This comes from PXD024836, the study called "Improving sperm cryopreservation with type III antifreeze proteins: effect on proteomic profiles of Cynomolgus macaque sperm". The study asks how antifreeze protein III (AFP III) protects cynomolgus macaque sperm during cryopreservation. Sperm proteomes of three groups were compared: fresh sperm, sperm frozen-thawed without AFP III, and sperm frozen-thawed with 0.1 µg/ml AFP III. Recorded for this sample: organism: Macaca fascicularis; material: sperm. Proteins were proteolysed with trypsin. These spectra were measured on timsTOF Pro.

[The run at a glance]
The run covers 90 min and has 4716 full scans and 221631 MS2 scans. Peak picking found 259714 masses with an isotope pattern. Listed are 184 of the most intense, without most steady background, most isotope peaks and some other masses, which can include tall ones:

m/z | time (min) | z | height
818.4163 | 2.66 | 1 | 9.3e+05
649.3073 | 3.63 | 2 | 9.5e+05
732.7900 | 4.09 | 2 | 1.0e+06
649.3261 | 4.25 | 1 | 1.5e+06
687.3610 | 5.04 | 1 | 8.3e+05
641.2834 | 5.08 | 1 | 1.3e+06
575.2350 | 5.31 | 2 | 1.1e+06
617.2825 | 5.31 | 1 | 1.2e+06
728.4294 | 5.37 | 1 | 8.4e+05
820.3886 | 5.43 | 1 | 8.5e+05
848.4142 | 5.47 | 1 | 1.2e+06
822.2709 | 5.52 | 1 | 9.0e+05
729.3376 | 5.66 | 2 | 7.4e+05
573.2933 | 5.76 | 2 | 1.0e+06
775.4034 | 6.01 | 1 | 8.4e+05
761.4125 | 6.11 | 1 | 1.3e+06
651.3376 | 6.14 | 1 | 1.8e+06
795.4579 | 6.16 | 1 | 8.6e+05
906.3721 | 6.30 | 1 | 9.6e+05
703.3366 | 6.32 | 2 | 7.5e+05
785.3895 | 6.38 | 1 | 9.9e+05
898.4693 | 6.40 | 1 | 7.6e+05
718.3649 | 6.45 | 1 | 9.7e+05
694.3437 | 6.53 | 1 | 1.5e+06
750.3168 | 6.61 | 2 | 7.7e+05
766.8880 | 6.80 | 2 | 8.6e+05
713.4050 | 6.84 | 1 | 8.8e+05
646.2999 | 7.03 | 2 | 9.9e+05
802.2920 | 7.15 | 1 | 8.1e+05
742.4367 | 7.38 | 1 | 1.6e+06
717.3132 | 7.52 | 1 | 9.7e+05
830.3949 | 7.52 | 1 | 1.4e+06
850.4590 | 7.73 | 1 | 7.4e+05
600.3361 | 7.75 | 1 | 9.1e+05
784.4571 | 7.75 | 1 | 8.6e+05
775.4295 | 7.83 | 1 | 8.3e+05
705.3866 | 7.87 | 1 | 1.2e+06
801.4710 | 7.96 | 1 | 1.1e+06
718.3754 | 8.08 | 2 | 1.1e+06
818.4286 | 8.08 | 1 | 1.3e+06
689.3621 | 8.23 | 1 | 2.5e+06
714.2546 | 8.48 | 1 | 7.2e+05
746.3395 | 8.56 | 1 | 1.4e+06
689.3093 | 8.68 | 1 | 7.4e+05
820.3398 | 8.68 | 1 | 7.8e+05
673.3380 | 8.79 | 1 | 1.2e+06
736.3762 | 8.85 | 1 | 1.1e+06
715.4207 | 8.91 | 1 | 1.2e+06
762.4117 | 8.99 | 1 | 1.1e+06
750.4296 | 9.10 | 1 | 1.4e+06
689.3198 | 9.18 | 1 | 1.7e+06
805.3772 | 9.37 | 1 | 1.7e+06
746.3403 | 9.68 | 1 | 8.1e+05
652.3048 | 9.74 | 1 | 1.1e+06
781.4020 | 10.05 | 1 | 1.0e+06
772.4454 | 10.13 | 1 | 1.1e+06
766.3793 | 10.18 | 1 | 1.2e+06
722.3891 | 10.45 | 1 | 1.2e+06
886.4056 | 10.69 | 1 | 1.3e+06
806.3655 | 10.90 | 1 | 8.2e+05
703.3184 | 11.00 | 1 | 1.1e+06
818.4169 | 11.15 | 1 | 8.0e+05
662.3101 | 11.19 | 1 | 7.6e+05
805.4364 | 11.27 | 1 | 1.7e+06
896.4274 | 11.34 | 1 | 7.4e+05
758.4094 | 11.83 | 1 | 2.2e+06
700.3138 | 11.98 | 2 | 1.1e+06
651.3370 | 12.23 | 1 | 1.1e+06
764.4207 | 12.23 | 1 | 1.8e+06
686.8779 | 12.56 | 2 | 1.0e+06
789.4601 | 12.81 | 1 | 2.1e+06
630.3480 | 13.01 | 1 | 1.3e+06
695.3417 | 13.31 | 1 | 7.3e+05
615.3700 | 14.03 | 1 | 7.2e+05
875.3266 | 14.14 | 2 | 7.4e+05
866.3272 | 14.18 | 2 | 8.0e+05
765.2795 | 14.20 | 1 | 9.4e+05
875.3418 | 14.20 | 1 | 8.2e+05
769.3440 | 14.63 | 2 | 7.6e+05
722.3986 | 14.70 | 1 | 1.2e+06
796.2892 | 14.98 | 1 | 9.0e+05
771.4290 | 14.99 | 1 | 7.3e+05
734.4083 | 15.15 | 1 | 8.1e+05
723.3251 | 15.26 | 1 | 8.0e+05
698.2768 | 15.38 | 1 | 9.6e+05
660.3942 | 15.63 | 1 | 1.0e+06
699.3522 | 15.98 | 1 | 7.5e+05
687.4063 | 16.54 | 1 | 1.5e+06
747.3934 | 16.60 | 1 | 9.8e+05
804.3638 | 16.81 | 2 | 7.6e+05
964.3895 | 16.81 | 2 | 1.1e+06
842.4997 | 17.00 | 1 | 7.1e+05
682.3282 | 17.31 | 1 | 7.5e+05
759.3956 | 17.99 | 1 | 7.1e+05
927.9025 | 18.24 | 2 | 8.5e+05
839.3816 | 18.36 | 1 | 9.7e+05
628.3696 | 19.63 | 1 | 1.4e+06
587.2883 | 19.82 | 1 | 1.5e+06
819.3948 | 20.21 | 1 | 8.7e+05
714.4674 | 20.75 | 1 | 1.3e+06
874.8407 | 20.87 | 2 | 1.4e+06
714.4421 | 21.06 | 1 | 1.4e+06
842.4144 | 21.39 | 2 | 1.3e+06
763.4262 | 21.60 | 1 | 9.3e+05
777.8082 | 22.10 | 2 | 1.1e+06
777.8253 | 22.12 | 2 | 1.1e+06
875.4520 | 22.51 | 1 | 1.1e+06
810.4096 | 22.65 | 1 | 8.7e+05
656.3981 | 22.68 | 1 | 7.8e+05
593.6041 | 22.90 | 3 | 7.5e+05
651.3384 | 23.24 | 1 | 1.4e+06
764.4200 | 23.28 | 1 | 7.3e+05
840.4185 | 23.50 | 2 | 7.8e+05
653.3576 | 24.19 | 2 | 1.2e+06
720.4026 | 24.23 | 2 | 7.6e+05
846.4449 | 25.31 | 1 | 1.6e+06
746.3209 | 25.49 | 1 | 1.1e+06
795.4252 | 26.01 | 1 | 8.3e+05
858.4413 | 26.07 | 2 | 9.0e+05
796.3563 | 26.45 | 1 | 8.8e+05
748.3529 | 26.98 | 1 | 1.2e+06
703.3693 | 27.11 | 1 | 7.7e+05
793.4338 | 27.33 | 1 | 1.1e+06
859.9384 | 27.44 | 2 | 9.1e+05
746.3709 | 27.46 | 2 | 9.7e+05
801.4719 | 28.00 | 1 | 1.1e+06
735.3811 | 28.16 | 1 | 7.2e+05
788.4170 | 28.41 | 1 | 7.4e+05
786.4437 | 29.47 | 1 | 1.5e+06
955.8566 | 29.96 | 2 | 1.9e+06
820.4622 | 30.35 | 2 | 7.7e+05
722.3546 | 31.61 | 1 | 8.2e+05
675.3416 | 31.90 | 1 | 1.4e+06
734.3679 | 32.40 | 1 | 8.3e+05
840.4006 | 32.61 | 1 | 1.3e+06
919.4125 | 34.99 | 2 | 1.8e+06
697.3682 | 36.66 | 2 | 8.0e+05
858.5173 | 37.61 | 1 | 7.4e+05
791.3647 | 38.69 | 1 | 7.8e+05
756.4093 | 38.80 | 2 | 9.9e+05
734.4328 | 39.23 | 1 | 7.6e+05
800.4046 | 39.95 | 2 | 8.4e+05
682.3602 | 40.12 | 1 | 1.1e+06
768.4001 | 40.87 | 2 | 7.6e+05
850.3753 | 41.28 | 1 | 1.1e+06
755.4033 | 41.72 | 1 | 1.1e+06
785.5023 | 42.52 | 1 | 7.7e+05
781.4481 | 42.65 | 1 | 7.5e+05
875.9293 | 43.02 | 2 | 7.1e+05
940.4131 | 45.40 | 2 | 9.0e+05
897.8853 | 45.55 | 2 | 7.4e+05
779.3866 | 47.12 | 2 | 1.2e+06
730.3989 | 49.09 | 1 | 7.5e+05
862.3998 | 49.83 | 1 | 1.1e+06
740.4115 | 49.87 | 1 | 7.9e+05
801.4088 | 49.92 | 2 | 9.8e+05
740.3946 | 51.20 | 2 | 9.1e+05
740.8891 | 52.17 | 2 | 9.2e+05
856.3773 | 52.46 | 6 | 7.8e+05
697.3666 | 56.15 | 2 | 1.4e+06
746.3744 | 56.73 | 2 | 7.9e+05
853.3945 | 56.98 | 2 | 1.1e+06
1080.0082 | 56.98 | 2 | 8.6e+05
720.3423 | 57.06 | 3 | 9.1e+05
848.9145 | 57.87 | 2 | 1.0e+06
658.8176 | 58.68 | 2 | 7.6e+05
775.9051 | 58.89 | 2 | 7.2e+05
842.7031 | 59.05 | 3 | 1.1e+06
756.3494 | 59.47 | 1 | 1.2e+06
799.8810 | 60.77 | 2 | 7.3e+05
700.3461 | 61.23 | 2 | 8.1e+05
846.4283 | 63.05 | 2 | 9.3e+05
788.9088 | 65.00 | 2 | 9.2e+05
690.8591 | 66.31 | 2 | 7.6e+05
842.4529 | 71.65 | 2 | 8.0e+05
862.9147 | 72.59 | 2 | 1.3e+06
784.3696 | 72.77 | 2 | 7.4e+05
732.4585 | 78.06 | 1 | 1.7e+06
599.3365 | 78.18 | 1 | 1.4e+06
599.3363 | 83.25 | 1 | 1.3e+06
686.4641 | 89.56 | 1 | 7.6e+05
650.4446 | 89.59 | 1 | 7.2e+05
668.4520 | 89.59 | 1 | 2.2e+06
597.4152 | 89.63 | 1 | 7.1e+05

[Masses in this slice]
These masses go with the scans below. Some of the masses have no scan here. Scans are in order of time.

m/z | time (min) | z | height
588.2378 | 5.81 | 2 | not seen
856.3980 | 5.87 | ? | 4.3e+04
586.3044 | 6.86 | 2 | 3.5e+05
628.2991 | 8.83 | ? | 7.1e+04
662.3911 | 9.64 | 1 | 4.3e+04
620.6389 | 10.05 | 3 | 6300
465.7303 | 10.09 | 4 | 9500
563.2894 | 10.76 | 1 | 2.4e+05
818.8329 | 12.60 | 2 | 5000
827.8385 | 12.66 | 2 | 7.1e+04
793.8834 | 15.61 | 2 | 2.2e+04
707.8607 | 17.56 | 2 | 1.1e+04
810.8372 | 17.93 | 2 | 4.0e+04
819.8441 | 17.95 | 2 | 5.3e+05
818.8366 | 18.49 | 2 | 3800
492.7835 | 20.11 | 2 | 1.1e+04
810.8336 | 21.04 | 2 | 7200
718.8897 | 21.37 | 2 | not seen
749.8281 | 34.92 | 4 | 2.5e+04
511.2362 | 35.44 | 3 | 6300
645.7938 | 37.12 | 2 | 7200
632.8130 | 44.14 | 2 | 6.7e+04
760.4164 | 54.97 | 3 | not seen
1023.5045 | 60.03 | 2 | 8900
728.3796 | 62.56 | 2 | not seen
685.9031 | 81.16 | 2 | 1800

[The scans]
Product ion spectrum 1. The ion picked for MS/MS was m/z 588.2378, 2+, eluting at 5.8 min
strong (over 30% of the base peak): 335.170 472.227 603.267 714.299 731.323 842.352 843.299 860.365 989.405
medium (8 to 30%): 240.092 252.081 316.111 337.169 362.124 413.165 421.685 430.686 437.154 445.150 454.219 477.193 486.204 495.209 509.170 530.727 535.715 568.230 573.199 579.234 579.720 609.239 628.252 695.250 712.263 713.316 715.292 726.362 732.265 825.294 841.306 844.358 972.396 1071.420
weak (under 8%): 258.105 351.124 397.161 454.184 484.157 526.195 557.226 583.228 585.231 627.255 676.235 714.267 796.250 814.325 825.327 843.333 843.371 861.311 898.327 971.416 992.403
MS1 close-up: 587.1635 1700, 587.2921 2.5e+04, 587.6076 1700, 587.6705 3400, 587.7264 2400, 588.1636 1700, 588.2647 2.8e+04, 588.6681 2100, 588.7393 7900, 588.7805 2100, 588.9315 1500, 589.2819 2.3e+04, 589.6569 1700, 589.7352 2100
Sequence: DAEEQMHGMK
Match confidence: near certain, 99%
Identified fragments:
* 240.092 = int(EQ-H2O)
* 258.105 = int(EQ)
* 316.111 = b3
* 335.170 = y3
* 397.161 = int(QMH)
* 421.685 = y7-H2O++
* 430.686 = y7++
* 445.150 = b4
* 454.184 = int(QMHG)
* 454.219 = y4-H2O
* 472.227 = y4
* 486.204 = y8-H2O++
* 495.209 = y8++
* 530.727 = y9++
* 579.234 = p-H2O++
* 579.720 = p-NH3++
* 603.267 = y5
* 714.299 = y6-NH3
* 731.323 = y6
* 841.306 = b7
* 842.352 = y7-H2O
* 843.333 = y7-NH3
* 860.365 = y7
* 898.327 = b8
* 989.405 = y8

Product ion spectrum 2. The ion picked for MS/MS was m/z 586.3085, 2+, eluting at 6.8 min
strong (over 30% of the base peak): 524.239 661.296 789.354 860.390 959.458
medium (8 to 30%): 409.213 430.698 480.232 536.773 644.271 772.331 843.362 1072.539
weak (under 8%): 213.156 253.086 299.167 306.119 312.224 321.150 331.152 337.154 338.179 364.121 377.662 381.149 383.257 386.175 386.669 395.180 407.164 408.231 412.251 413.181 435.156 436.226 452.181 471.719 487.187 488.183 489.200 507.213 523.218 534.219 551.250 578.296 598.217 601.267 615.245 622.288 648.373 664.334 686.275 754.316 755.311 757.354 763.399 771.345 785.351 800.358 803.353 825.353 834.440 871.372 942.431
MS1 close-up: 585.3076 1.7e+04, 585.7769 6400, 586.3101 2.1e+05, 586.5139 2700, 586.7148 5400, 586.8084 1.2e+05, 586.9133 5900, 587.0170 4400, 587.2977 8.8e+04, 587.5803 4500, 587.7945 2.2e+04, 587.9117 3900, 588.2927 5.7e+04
Sequence: VLVAQHDAYR
Match confidence: near certain, 99%
Identified fragments:
* 213.156 = b2
* 299.167 = int(VAQ)
* 312.224 = b3
* 321.150 = y2-NH3
* 331.152 = y5++
* 338.179 = y2
* 381.149 = int(QHD)
* 383.257 = b4
* 386.175 = y6-H2O++
* 386.669 = y6-NH3++
* 395.180 = y6++
* 409.213 = y3
* 412.251 = int(LVAQ)
* 430.698 = y7++
* 436.226 = int(VAQH)
* 452.181 = int(AQHD)
* 471.719 = y8-NH3++
* 480.232 = y8++
* 487.187 = int(HDAY)
* 507.213 = y4-NH3
* 524.239 = y4
* 536.773 = y9++
* 644.271 = y5-NH3
* 648.373 = b6
* 661.296 = y5
* 763.399 = b7
* 771.345 = y6-H2O
* 772.331 = y6-NH3
* 789.354 = y6
* 834.440 = b8
* 843.362 = y7-NH3
* 860.390 = y7
* 942.431 = y8-NH3
* 959.458 = y8
* 1072.539 = y9

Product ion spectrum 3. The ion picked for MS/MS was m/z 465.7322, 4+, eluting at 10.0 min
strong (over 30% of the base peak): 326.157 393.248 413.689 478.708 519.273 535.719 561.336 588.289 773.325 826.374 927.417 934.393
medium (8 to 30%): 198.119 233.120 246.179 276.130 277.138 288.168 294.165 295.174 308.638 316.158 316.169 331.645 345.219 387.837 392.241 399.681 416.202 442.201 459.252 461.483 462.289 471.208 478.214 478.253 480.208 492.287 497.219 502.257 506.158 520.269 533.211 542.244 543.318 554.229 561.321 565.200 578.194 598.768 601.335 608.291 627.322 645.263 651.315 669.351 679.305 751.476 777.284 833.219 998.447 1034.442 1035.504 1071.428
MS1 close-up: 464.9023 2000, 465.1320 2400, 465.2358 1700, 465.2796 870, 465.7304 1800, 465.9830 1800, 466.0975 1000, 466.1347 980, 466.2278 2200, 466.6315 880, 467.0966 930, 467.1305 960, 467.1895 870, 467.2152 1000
Sequence: HRPQC(+57.02)FEDTKPAFVK
Match confidence: near certain, 99%
Identified fragments:
* 246.179 = y2
* 276.130 = b6+++
* 277.138 = b2-NH3
* 294.165 = b2
* 331.645 = b5-NH3++
* 345.219 = y6++
* 393.248 = y3
* 413.689 = b6++
* 461.483 = p-NH3++++
* 478.214 = b7++
* 519.273 = b4
* 533.211 = int(PQC(+57.02)F)
* 535.719 = b8++
* 542.244 = int(RPQC(+57.02))
* 561.336 = y5
* 565.200 = int(QC(+57.02)FE)
* 679.305 = b5
* 777.284 = int(PQC(+57.02)FED)
* 826.374 = b6

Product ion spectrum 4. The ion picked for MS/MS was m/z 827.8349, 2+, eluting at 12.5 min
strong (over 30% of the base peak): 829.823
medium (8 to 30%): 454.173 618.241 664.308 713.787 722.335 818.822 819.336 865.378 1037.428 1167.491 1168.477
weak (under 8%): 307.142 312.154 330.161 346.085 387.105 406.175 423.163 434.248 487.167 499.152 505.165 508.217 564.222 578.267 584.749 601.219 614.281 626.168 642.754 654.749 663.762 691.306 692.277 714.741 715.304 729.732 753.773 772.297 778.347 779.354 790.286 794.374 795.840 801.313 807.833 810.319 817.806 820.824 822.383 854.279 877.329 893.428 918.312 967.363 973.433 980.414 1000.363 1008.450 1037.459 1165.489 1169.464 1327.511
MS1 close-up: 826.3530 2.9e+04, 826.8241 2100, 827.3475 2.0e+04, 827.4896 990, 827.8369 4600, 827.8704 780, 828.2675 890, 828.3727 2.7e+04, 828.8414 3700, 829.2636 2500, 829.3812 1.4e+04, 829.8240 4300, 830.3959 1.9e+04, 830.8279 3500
Sequence: IDTC(+57.02)QGDSGGPLM(+15.99)C(+57.02)K
Match confidence: near certain, 99%
Identified fragments:
* 307.142 = y2
* 312.154 = b3-H2O
* 330.161 = b3
* 454.173 = y3
* 505.165 = int(DTC(+57.02)Q)
* 601.219 = b5-NH3
* 618.241 = b5
* 654.749 = y12-NH3++
* 664.308 = y5
* 713.787 = y13++
* 772.297 = b7-H2O
* 778.347 = y7
* 790.286 = b7
* 795.840 = p-CH4SO++
* 818.822 = p-H2O++
* 819.336 = p-NH3++
* 865.378 = y8
* 877.329 = b8
* 973.433 = y10-CH4SO
* 980.414 = y9
* 1037.428 = y10
* 1165.489 = y11

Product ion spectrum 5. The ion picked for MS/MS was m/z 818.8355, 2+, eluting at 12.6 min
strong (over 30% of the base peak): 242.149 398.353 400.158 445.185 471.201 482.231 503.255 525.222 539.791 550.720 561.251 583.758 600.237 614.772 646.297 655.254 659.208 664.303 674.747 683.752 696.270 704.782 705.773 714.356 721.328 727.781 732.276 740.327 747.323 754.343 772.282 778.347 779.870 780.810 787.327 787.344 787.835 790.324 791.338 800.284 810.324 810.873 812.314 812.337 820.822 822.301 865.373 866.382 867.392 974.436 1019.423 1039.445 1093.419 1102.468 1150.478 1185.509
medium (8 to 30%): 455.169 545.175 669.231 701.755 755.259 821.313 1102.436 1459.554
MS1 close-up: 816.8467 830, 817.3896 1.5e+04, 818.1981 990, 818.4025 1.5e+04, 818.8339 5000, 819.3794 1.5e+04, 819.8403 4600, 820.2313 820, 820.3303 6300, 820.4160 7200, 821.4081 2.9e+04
Sequence: IDTC(+57.02)QGD(-18.01)SGGPLM(+15.99)C(+57.02)K
Match confidence: long shot, 35%
Not ruled out: none of these (likely, 65%)
Identified fragments:
* 503.255 = y4-CH4SO
* 600.237 = b5-H2O
* 664.303 = y5
* 696.270 = y13-NH3++
* 704.782 = y13++
* 721.328 = y6
* 755.259 = b7-NH3
* 772.282 = b7
* 778.347 = y7
* 810.324 = p-NH3++
* 865.373 = y8
* 1019.423 = y10

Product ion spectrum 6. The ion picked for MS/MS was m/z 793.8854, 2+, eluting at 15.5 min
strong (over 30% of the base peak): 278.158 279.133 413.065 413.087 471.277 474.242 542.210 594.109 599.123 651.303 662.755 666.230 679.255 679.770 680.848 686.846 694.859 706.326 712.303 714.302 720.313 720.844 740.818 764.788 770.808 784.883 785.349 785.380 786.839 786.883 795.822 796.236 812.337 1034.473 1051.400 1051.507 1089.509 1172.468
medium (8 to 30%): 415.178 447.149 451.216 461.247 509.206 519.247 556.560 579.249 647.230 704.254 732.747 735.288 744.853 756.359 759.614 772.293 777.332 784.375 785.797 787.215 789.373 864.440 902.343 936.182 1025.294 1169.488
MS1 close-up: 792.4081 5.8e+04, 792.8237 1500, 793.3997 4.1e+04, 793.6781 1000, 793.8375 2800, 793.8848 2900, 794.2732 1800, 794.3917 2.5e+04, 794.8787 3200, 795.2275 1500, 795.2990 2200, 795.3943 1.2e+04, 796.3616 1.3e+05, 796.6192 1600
Sequence: QRPPEDSIQPYEK
Match confidence: toss-up, 40%
Not ruled out: none of these (toss-up, 60%)
Identified fragments:
* 519.247 = y4-NH3
* 706.326 = b6-NH3
* 720.844 = b12++
* 784.883 = p-H2O++
* 785.380 = p-NH3++
* 864.440 = y7
* 1034.473 = b9-NH3
* 1051.507 = b9

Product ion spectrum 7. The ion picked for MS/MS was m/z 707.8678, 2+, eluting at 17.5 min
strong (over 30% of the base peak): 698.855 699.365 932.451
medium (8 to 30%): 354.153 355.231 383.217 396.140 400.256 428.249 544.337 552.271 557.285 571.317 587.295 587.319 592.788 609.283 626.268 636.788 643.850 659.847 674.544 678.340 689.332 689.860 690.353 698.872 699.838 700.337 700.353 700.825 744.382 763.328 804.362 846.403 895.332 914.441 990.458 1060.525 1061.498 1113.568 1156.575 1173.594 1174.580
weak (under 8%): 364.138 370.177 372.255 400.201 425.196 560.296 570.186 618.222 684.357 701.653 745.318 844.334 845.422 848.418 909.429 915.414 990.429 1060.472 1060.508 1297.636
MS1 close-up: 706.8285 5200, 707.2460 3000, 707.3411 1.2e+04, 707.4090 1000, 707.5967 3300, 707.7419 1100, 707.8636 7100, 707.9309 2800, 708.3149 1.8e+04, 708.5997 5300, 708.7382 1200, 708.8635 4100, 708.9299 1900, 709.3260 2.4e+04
Sequence: QILQSGVEC(+57.02)RPK
Match confidence: near certain, 99%
Identified fragments:
* 355.231 = b3
* 400.256 = y3
* 560.296 = y4
* 587.295 = y10++
* 643.850 = y11++
* 689.332 = y5
* 698.872 = p-H2O++
* 699.365 = p-NH3++
* 845.422 = y7
* 914.441 = y8-H2O
* 915.414 = y8-NH3
* 932.451 = y8
* 1060.525 = y9
* 1156.575 = y10-NH3
* 1173.594 = y10

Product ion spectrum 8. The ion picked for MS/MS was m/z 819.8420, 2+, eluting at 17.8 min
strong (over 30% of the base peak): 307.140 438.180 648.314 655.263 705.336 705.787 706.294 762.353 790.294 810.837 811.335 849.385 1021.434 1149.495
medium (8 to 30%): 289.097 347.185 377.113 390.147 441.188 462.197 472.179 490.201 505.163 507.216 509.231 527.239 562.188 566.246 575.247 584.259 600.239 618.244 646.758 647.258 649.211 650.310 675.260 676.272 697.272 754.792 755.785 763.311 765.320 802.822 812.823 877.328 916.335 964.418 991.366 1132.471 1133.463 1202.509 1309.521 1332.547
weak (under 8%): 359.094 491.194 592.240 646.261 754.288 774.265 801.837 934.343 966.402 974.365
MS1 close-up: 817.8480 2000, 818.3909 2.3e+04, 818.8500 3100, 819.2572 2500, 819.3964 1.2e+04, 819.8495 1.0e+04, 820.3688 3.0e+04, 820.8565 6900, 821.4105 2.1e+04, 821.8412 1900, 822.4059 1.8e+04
Compared with scan 4, this peptide measures about 15.99 Da lighter. The peaks in common include that scan's b5, b7, b8 and y2. Moved by the same mass: scan 4's y3 to 438.180, y5 to 648.314, y7 to 762.353, y8 to 849.385, y9 to 964.418.
Sequence: IDTC(+57.02)QGDSGGPLMC(+57.02)K
Match confidence: near certain, 99%
Identified fragments:
* 307.140 = y2
* 438.180 = y3
* 472.179 = b4-H2O
* 505.163 = int(DTC(+57.02)Q)
* 566.246 = y11-H2O++
* 575.247 = y11++
* 600.239 = b5-H2O
* 618.244 = b5
* 646.261 = y12-H2O++
* 646.758 = y12-NH3++
* 647.258 = y12-NH3++ isotope
* 648.314 = y5
* 655.263 = y12++
* 675.260 = b6
* 697.272 = y13-NH3++
* 705.336 = y6
* 705.787 = y13++
* 706.294 = y13++ isotope
* 754.288 = y14-H2O++
* 754.792 = y14-NH3++
* 762.353 = y7
* 763.311 = y14++
* 790.294 = b7
* 810.837 = p-H2O++
* 811.335 = p-NH3++
* 849.385 = y8
* 877.328 = b8
* 916.335 = b9-H2O
* 934.343 = b9
* 964.418 = y9
* 991.366 = b10
* 1021.434 = y10
* 1132.471 = y11-NH3
* 1149.495 = y11
* 1309.521 = y12
* 1332.547 = b13

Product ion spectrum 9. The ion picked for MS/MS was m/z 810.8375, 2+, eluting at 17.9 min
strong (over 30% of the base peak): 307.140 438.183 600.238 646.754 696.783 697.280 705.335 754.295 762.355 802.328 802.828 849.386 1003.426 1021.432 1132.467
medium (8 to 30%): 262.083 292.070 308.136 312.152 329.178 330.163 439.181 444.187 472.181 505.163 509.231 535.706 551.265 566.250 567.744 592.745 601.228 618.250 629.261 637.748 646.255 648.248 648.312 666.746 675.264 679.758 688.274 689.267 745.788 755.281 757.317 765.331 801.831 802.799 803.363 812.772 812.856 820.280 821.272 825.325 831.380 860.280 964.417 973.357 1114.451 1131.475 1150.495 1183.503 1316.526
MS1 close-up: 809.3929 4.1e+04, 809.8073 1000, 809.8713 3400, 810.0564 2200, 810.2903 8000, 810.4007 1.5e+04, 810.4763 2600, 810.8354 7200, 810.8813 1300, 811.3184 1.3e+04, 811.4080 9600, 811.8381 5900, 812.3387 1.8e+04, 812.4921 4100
Sequence: unknown

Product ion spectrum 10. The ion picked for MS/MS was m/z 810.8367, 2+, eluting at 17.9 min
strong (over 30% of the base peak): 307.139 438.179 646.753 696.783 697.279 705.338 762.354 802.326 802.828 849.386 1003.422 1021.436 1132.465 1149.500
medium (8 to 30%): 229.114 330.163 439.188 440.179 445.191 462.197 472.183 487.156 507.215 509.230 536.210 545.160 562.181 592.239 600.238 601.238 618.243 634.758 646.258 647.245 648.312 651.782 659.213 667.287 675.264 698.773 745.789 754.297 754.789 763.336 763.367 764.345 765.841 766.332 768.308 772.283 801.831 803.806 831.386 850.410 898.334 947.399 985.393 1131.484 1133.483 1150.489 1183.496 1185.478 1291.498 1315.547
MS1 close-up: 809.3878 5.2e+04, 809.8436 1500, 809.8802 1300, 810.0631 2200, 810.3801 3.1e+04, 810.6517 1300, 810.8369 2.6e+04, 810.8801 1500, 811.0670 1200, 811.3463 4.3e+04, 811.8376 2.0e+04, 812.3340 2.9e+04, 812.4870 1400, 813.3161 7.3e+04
Against scan 8, the neutral mass is about 18.01 Da lighter. Shared peaks include scan 8's b5, b6, y2, y3, y5, y6, y7 and y8. Moved by the same mass, divided by the ion's charge: scan 8's b7 to 772.283, y10 to 1003.422, y11 to 1131.484, y12 to 1291.498, y12++ to 646.258.
Sequence: IDTC(+57.02)QGD(-18.01)SGGPLMC(+57.02)K
Match confidence: likely, 75%
Not ruled out: IDT(-18.01)C(+57.02)QGDSGGPLMC(+57.02)K (long shot, 10%); none of these (long shot, 15%)
Too few site-determining ions to place the modification firmly.
Identified fragments (first sequence):
* 229.114 = b2
* 307.139 = y2
* 330.163 = b3
* 438.179 = y3
* 472.183 = b4-H2O
* 600.238 = b5-H2O
* 618.243 = b5
* 646.258 = y12++
* 648.312 = y5
* 675.264 = b6
* 696.783 = y13++
* 705.338 = y6
* 745.789 = y14-NH3++
* 754.297 = y14++
* 762.354 = y7
* 772.283 = b7
* 801.831 = p-H2O++
* 802.326 = p-NH3++
* 802.828 = p-NH3++ isotope
* 831.386 = y8-H2O
* 849.386 = y8
* 898.334 = b9-H2O
* 985.393 = y10-H2O
* 1003.422 = y10
* 1131.484 = y11
* 1183.496 = b12
* 1291.498 = y12

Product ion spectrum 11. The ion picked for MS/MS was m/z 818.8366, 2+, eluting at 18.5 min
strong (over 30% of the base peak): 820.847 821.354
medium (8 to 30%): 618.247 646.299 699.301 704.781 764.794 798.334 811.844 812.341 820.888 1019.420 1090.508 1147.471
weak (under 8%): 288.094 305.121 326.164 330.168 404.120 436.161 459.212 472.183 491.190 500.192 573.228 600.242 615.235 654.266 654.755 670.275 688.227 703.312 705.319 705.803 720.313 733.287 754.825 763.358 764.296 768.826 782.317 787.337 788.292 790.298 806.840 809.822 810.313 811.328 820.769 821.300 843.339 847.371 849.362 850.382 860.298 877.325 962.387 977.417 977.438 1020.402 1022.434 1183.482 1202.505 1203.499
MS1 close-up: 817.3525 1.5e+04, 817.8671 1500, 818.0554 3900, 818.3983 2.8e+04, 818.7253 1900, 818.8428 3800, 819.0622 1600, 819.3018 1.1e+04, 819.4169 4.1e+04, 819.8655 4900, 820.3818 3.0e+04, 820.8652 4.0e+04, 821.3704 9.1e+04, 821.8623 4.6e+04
Sequence: not identified

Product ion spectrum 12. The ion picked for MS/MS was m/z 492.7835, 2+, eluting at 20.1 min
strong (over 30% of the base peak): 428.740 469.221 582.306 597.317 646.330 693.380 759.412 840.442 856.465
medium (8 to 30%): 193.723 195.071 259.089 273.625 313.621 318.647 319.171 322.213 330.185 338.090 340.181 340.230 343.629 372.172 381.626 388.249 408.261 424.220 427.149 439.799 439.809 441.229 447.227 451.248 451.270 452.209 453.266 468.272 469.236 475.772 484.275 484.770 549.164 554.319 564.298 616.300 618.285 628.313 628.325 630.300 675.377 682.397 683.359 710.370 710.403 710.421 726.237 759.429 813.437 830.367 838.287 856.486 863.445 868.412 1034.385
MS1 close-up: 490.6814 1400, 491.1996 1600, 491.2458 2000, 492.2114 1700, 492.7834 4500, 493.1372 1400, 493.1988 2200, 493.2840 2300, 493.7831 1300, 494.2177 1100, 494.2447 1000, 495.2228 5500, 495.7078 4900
Sequence: KPIEELQK
Match confidence: near certain, 99%
Identified fragments:
* 322.213 = b3-NH3
* 340.181 = int(PIE)
* 372.172 = int(IEE)
* 388.249 = y3
* 428.740 = y7++
* 451.248 = b4-NH3
* 468.272 = b4
* 469.221 = int(PIEE)
* 484.275 = p-NH3++
* 582.306 = int(PIEEL)
* 597.317 = b5
* 628.325 = y5-H2O
* 646.330 = y5
* 693.380 = b6-NH3
* 710.370 = int(PIEELQ)
* 710.403 = b6
* 759.429 = y6
* 856.486 = y7

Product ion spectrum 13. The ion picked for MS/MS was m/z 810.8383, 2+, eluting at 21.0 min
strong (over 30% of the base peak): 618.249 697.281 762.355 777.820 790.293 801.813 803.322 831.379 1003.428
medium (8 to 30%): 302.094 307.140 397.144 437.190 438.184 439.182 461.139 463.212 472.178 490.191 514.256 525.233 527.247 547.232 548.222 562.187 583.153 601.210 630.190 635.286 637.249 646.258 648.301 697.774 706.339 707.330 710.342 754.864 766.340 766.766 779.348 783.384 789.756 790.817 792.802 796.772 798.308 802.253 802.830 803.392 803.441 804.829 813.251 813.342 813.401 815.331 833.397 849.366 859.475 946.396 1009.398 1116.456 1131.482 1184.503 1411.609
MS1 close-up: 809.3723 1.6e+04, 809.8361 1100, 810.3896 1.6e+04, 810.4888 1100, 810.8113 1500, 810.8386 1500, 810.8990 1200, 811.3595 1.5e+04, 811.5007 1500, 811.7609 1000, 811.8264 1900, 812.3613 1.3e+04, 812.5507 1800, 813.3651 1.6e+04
Against scan 8, this peptide measures about 18.01 Da lighter. Recurring here: scan 8's b5, b7, y2, y3 and y7. Moved by the same mass, divided by the ion's charge: scan 8's y8 to 831.379, y9 to 946.396, y10 to 1003.428, y11 to 1131.482, y12++ to 646.258.
Sequence: IDTC(+57.02)QGDS(-18.01)GGPLMC(+57.02)K
Match confidence: very likely, 90%
Identified fragments:
* 307.140 = y2
* 438.184 = y3
* 461.139 = int(C(+57.02)QGD)
* 472.178 = b4-H2O
* 490.191 = b4
* 618.249 = b5
* 637.249 = y12-H2O++
* 646.258 = y12++
* 762.355 = y7
* 790.293 = b7
* 831.379 = y8
* 946.396 = y9
* 1003.428 = y10
* 1131.482 = y11

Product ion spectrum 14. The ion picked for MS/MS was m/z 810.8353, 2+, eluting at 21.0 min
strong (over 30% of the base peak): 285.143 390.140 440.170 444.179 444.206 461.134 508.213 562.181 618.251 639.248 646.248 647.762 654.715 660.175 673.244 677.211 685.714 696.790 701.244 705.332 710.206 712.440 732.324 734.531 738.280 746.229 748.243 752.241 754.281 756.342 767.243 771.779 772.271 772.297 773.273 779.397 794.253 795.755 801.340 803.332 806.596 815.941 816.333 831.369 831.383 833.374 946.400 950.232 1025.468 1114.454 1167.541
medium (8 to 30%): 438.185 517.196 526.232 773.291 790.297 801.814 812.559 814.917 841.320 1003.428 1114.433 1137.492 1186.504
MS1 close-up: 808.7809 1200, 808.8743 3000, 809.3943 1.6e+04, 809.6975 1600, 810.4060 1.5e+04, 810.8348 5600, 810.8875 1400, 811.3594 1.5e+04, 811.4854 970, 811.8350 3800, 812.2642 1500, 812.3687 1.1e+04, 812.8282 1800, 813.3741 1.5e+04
Sequence: IDTC(+57.02)QGDS(-18.01)GGPLMC(+57.02)K
Match confidence: toss-up, 40%
Not ruled out: none of these (toss-up, 60%)
Identified fragments:
* 438.185 = y3
* 618.251 = b5
* 646.248 = y12++
* 696.790 = y13++
* 705.332 = y6
* 772.297 = b7-H2O
* 773.273 = b7-NH3
* 790.297 = b7
* 831.383 = y8
* 841.320 = b8-H2O
* 946.400 = y9
* 1003.428 = y10
* 1114.454 = y11-NH3

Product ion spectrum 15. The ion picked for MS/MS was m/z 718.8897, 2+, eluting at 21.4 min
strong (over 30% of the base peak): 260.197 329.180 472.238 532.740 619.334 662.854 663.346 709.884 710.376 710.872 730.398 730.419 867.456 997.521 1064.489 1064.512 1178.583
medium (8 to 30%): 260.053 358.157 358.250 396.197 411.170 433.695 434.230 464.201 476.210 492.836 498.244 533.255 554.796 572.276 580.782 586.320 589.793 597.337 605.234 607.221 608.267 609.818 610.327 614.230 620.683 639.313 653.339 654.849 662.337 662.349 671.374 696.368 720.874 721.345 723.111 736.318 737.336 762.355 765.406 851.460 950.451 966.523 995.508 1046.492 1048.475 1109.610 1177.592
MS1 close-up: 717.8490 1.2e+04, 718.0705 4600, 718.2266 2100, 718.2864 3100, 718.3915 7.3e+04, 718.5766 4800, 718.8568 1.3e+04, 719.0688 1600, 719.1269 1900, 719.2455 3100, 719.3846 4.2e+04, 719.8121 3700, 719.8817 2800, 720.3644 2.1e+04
Sequence: ISQLQHENNILK
Match confidence: near certain, 99%
Identified fragments:
* 260.197 = y2
* 329.180 = b3
* 434.230 = y7++
* 554.796 = y9++
* 580.782 = b10-NH3++
* 609.818 = y10-H2O++
* 610.327 = y10-NH3++
* 653.339 = y11-H2O++
* 662.349 = y11++
* 709.884 = p-H2O++
* 710.376 = p-NH3++
* 710.872 = p-NH3++ isotope
* 730.419 = y6
* 867.456 = y7
* 950.451 = b8
* 995.508 = y8
* 1046.492 = b9-H2O
* 1064.512 = b9
* 1177.592 = b10

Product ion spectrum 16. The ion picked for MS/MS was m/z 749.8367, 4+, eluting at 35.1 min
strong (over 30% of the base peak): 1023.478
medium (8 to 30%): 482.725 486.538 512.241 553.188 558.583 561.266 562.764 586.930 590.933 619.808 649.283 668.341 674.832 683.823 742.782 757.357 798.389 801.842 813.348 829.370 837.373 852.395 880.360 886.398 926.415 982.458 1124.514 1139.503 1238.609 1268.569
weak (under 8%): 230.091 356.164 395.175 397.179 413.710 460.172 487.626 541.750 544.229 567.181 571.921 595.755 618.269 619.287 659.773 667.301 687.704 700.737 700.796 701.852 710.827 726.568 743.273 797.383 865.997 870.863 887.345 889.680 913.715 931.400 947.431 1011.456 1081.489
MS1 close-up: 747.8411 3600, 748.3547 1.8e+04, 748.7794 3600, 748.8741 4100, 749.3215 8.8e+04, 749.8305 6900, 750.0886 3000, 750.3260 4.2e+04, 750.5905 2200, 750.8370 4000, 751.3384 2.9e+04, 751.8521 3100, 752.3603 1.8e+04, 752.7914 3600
Sequence: GTGPTC(+57.02)SHVIESPC(+57.02)FELTPEEQHVER
Match confidence: very likely, 90%
Identified fragments:
* 512.241 = y8++
* 558.583 = y13+++
* 562.764 = y9++
* 590.933 = y14+++
* 668.341 = y5
* 674.832 = y11-H2O++
* 683.823 = y11++
* 757.357 = y12++
* 797.383 = y6
* 837.373 = y13++
* 880.360 = b16++
* 926.415 = y7
* 1023.478 = y8
* 1124.514 = y9
* 1139.503 = b11

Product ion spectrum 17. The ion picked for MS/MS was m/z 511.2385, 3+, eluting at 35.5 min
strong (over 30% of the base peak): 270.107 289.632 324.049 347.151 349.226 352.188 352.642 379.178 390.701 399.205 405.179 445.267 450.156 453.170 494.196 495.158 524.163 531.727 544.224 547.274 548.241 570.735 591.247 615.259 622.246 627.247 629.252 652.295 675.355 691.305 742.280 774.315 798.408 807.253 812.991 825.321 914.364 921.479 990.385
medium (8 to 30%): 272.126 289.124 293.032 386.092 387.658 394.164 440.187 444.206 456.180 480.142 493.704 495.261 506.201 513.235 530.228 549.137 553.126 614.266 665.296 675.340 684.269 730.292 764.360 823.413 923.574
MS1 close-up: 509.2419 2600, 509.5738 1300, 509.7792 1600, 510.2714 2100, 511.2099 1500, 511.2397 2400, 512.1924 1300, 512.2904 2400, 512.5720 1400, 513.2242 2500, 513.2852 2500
Sequence: PFDC(+57.02)TLHDTALNK
Match confidence: long shot, 30%
Not ruled out: none of these (likely, 70%)
Identified fragments:
* 390.701 = y7-H2O++
* 493.704 = b8++
* 544.224 = b9++
* 570.735 = b10-H2O++
* 798.408 = y7

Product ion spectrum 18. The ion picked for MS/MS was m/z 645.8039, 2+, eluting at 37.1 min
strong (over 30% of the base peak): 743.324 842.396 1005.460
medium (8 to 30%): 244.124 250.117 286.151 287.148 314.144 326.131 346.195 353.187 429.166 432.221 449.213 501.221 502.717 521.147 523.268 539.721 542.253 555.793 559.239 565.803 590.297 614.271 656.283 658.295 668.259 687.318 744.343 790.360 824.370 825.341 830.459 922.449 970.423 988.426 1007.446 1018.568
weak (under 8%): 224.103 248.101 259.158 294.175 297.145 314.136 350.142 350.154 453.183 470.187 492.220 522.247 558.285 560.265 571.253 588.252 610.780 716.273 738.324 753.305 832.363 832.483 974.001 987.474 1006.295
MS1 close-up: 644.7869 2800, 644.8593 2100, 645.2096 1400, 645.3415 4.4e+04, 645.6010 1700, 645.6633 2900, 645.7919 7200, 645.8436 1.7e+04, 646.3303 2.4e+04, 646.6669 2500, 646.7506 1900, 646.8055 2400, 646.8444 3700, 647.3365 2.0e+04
Sequence: VWYVSNIDGTH
Match confidence: near certain, 99%
Identified fragments:
* 286.151 = b2
* 314.144 = y3
* 429.166 = y4
* 449.213 = b3
* 542.253 = y5
* 656.283 = y6
* 743.324 = y7
* 824.370 = y8-H2O
* 842.396 = y8
* 988.426 = y9-NH3
* 1005.460 = y9

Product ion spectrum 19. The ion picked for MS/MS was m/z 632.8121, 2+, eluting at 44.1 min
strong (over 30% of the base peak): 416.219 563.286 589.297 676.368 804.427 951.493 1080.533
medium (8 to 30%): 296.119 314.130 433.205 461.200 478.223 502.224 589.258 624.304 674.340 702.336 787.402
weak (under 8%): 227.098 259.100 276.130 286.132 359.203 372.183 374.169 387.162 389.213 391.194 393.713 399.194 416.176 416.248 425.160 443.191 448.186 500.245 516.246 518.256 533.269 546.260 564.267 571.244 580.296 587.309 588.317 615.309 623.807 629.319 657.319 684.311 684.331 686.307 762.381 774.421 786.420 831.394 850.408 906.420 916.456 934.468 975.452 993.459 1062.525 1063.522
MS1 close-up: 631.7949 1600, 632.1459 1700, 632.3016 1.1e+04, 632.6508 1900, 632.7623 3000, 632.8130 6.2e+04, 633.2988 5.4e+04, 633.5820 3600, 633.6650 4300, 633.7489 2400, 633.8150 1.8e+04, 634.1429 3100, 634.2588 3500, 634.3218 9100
Sequence: SPEFQLFGSPR
Match confidence: near certain, 99%
Identified fragments:
* 227.098 = int(PE)
* 276.130 = int(FQ)
* 286.132 = a3
* 296.119 = b3-H2O
* 314.130 = b3
* 359.203 = y3
* 374.169 = int(PEF)
* 389.213 = int(FQL)
* 393.713 = y7-H2O++
* 399.194 = y4-NH3
* 416.219 = y4
* 433.205 = a4
* 443.191 = b4-H2O
* 461.200 = b4
* 502.224 = int(PEFQ)
* 518.256 = int(EFQL)
* 546.260 = y5-NH3
* 563.286 = y5
* 571.244 = b5-H2O
* 580.296 = y10-H2O++
* 589.258 = b5
* 589.297 = y10++
* 615.309 = int(PEFQL)
* 623.807 = p-H2O++
* 624.304 = p-NH3++
* 674.340 = a6
* 676.368 = y6
* 684.331 = b6-H2O
* 702.336 = b6
* 786.420 = y7-H2O
* 787.402 = y7-NH3
* 804.427 = y7
* 831.394 = b7-H2O
* 906.420 = b8
* 934.468 = y8-NH3
* 951.493 = y8
* 975.452 = b9-H2O
* 993.459 = b9
* 1062.525 = y9-H2O
* 1063.522 = y9-H2O isotope
* 1080.533 = y9

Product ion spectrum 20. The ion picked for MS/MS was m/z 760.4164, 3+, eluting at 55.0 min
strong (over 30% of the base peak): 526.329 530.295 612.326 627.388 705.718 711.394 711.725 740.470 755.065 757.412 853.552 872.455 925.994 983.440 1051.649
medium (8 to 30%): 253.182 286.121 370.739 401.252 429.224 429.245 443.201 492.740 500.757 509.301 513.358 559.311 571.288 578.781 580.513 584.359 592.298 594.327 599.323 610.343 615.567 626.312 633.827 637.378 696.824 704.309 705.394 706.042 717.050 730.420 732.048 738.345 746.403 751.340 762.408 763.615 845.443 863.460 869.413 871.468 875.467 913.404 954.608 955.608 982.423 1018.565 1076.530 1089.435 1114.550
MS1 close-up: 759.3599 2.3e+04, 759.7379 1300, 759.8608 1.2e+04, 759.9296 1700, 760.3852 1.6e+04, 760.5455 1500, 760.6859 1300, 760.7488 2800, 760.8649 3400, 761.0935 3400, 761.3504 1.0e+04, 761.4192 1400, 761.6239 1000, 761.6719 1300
Sequence: FPALTNINENNPTLLNPIKR
Match confidence: near certain, 99%
Identified fragments:
* 370.739 = y6++
* 401.252 = a4
* 429.245 = b4
* 513.358 = y4
* 526.329 = y9++
* 530.295 = b5
* 626.312 = b6-H2O
* 627.388 = y5
* 711.394 = y19+++
* 711.725 = y19+++ isotope
* 740.470 = y6
* 757.412 = b7
* 853.552 = y7
* 871.468 = b8
* 875.467 = y15++
* 925.994 = y16++
* 954.608 = y8
* 1051.649 = y9
* 1114.550 = b10

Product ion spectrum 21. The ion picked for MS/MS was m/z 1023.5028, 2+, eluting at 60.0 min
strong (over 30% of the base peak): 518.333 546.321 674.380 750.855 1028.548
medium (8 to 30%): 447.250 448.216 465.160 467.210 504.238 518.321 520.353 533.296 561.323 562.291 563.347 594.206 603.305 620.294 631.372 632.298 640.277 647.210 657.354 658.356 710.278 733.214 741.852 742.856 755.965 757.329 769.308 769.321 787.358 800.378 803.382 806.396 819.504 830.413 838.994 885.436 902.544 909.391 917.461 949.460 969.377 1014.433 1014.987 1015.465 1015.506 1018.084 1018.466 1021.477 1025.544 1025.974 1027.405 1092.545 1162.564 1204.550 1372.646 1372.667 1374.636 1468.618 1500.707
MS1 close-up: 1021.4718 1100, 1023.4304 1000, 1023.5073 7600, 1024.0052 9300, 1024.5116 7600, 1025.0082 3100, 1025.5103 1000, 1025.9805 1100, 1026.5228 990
Sequence: YLLGVQPAWGSAEAVDVDR
Match confidence: near certain, 99%
Identified fragments:
* 447.250 = b4
* 504.238 = y4
* 518.333 = a5
* 546.321 = b5
* 603.305 = y5
* 657.354 = b6-NH3
* 674.380 = b6
* 741.852 = y14-H2O++
* 750.855 = y14++
* 800.378 = y15++
* 803.382 = y7
* 885.436 = y17++
* 1014.987 = p-NH3++
* 1018.466 = y10
* 1028.548 = b9
* 1204.550 = y11
* 1372.646 = y13
* 1372.667 = b13
* 1500.707 = y14

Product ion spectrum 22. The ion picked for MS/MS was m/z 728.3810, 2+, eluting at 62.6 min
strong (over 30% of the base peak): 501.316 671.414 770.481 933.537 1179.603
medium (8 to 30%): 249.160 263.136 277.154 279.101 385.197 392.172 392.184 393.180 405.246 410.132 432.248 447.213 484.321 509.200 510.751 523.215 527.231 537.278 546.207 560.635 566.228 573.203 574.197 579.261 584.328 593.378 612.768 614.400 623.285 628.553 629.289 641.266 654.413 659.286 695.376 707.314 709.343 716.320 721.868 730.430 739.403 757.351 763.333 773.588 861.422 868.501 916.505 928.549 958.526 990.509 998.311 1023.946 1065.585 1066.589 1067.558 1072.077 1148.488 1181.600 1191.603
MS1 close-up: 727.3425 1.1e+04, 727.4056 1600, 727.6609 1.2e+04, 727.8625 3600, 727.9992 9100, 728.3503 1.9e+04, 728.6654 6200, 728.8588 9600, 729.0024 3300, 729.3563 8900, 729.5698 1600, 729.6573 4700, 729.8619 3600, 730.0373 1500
Sequence: IYDMYVGLVNLR
Match confidence: near certain, 99%
Identified fragments:
* 249.160 = a2
* 277.154 = b2
* 392.184 = b3
* 410.132 = int(YDM)
* 501.316 = y4
* 509.200 = int(DMYV)
* 523.215 = b4
* 614.400 = y5
* 671.414 = y6
* 770.481 = y7
* 916.505 = y8-NH3
* 933.537 = y8
* 1179.603 = y10

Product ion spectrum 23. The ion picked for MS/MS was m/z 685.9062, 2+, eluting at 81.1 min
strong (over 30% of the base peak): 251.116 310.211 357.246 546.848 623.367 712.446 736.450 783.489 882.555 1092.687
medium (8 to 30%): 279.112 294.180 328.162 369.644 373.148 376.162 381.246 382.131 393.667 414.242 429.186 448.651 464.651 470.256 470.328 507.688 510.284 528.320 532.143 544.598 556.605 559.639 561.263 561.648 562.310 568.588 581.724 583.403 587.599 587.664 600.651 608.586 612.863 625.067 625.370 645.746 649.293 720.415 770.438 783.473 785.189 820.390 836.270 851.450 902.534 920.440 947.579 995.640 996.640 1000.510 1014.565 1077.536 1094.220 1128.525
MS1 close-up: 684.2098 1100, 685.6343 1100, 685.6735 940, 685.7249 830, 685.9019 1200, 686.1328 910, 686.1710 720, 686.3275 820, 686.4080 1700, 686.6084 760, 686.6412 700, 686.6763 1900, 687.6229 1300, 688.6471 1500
Sequence: FMPIVAELIPLK
Match confidence: near certain, 99%
Identified fragments:
* 251.116 = a2
* 279.112 = b2
* 310.211 = int(PIV)
* 357.246 = y3
* 376.162 = b3
* 381.246 = int(PIVA)
* 470.328 = y4
* 510.284 = int(PIVAE)
* 546.848 = y10++
* 583.403 = y5
* 623.367 = int(PIVAEL)
* 712.446 = y6
* 783.489 = y7
* 882.555 = y8
* 995.640 = y9
* 996.640 = y9 isotope
* 1014.565 = b9
* 1092.687 = y10

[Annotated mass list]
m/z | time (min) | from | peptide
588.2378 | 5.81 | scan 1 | DAEEQMHGMK
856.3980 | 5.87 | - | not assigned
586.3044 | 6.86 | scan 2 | VLVAQHDAYR
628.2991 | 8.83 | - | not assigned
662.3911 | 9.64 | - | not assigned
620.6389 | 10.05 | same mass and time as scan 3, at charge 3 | HRPQC(+57.02)FEDTKPAFVK
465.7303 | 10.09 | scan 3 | HRPQC(+57.02)FEDTKPAFVK
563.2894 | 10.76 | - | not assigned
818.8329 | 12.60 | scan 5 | IDTC(+57.02)QGD(-18.01)SGGPLM(+15.99)C(+57.02)K (only a guess)
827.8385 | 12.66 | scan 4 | IDTC(+57.02)QGDSGGPLM(+15.99)C(+57.02)K
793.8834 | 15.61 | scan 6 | QRPPEDSIQPYEK (only a guess)
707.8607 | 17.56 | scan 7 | QILQSGVEC(+57.02)RPK
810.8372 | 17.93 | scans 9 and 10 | IDTC(+57.02)QGD(-18.01)SGGPLMC(+57.02)K (site uncertain)
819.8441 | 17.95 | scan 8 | IDTC(+57.02)QGDSGGPLMC(+57.02)K
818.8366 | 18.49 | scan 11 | not assigned
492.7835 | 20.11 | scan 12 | KPIEELQK
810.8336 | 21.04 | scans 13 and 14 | IDTC(+57.02)QGDS(-18.01)GGPLMC(+57.02)K
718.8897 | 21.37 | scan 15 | ISQLQHENNILK
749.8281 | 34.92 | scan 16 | GTGPTC(+57.02)SHVIESPC(+57.02)FELTPEEQHVER
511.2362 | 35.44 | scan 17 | PFDC(+57.02)TLHDTALNK (only a guess)
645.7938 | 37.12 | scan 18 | VWYVSNIDGTH
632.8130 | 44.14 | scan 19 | SPEFQLFGSPR
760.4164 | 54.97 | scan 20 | FPALTNINENNPTLLNPIKR
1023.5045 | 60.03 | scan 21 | YLLGVQPAWGSAEAVDVDR
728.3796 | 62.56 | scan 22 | IYDMYVGLVNLR
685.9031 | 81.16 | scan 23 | FMPIVAELIPLK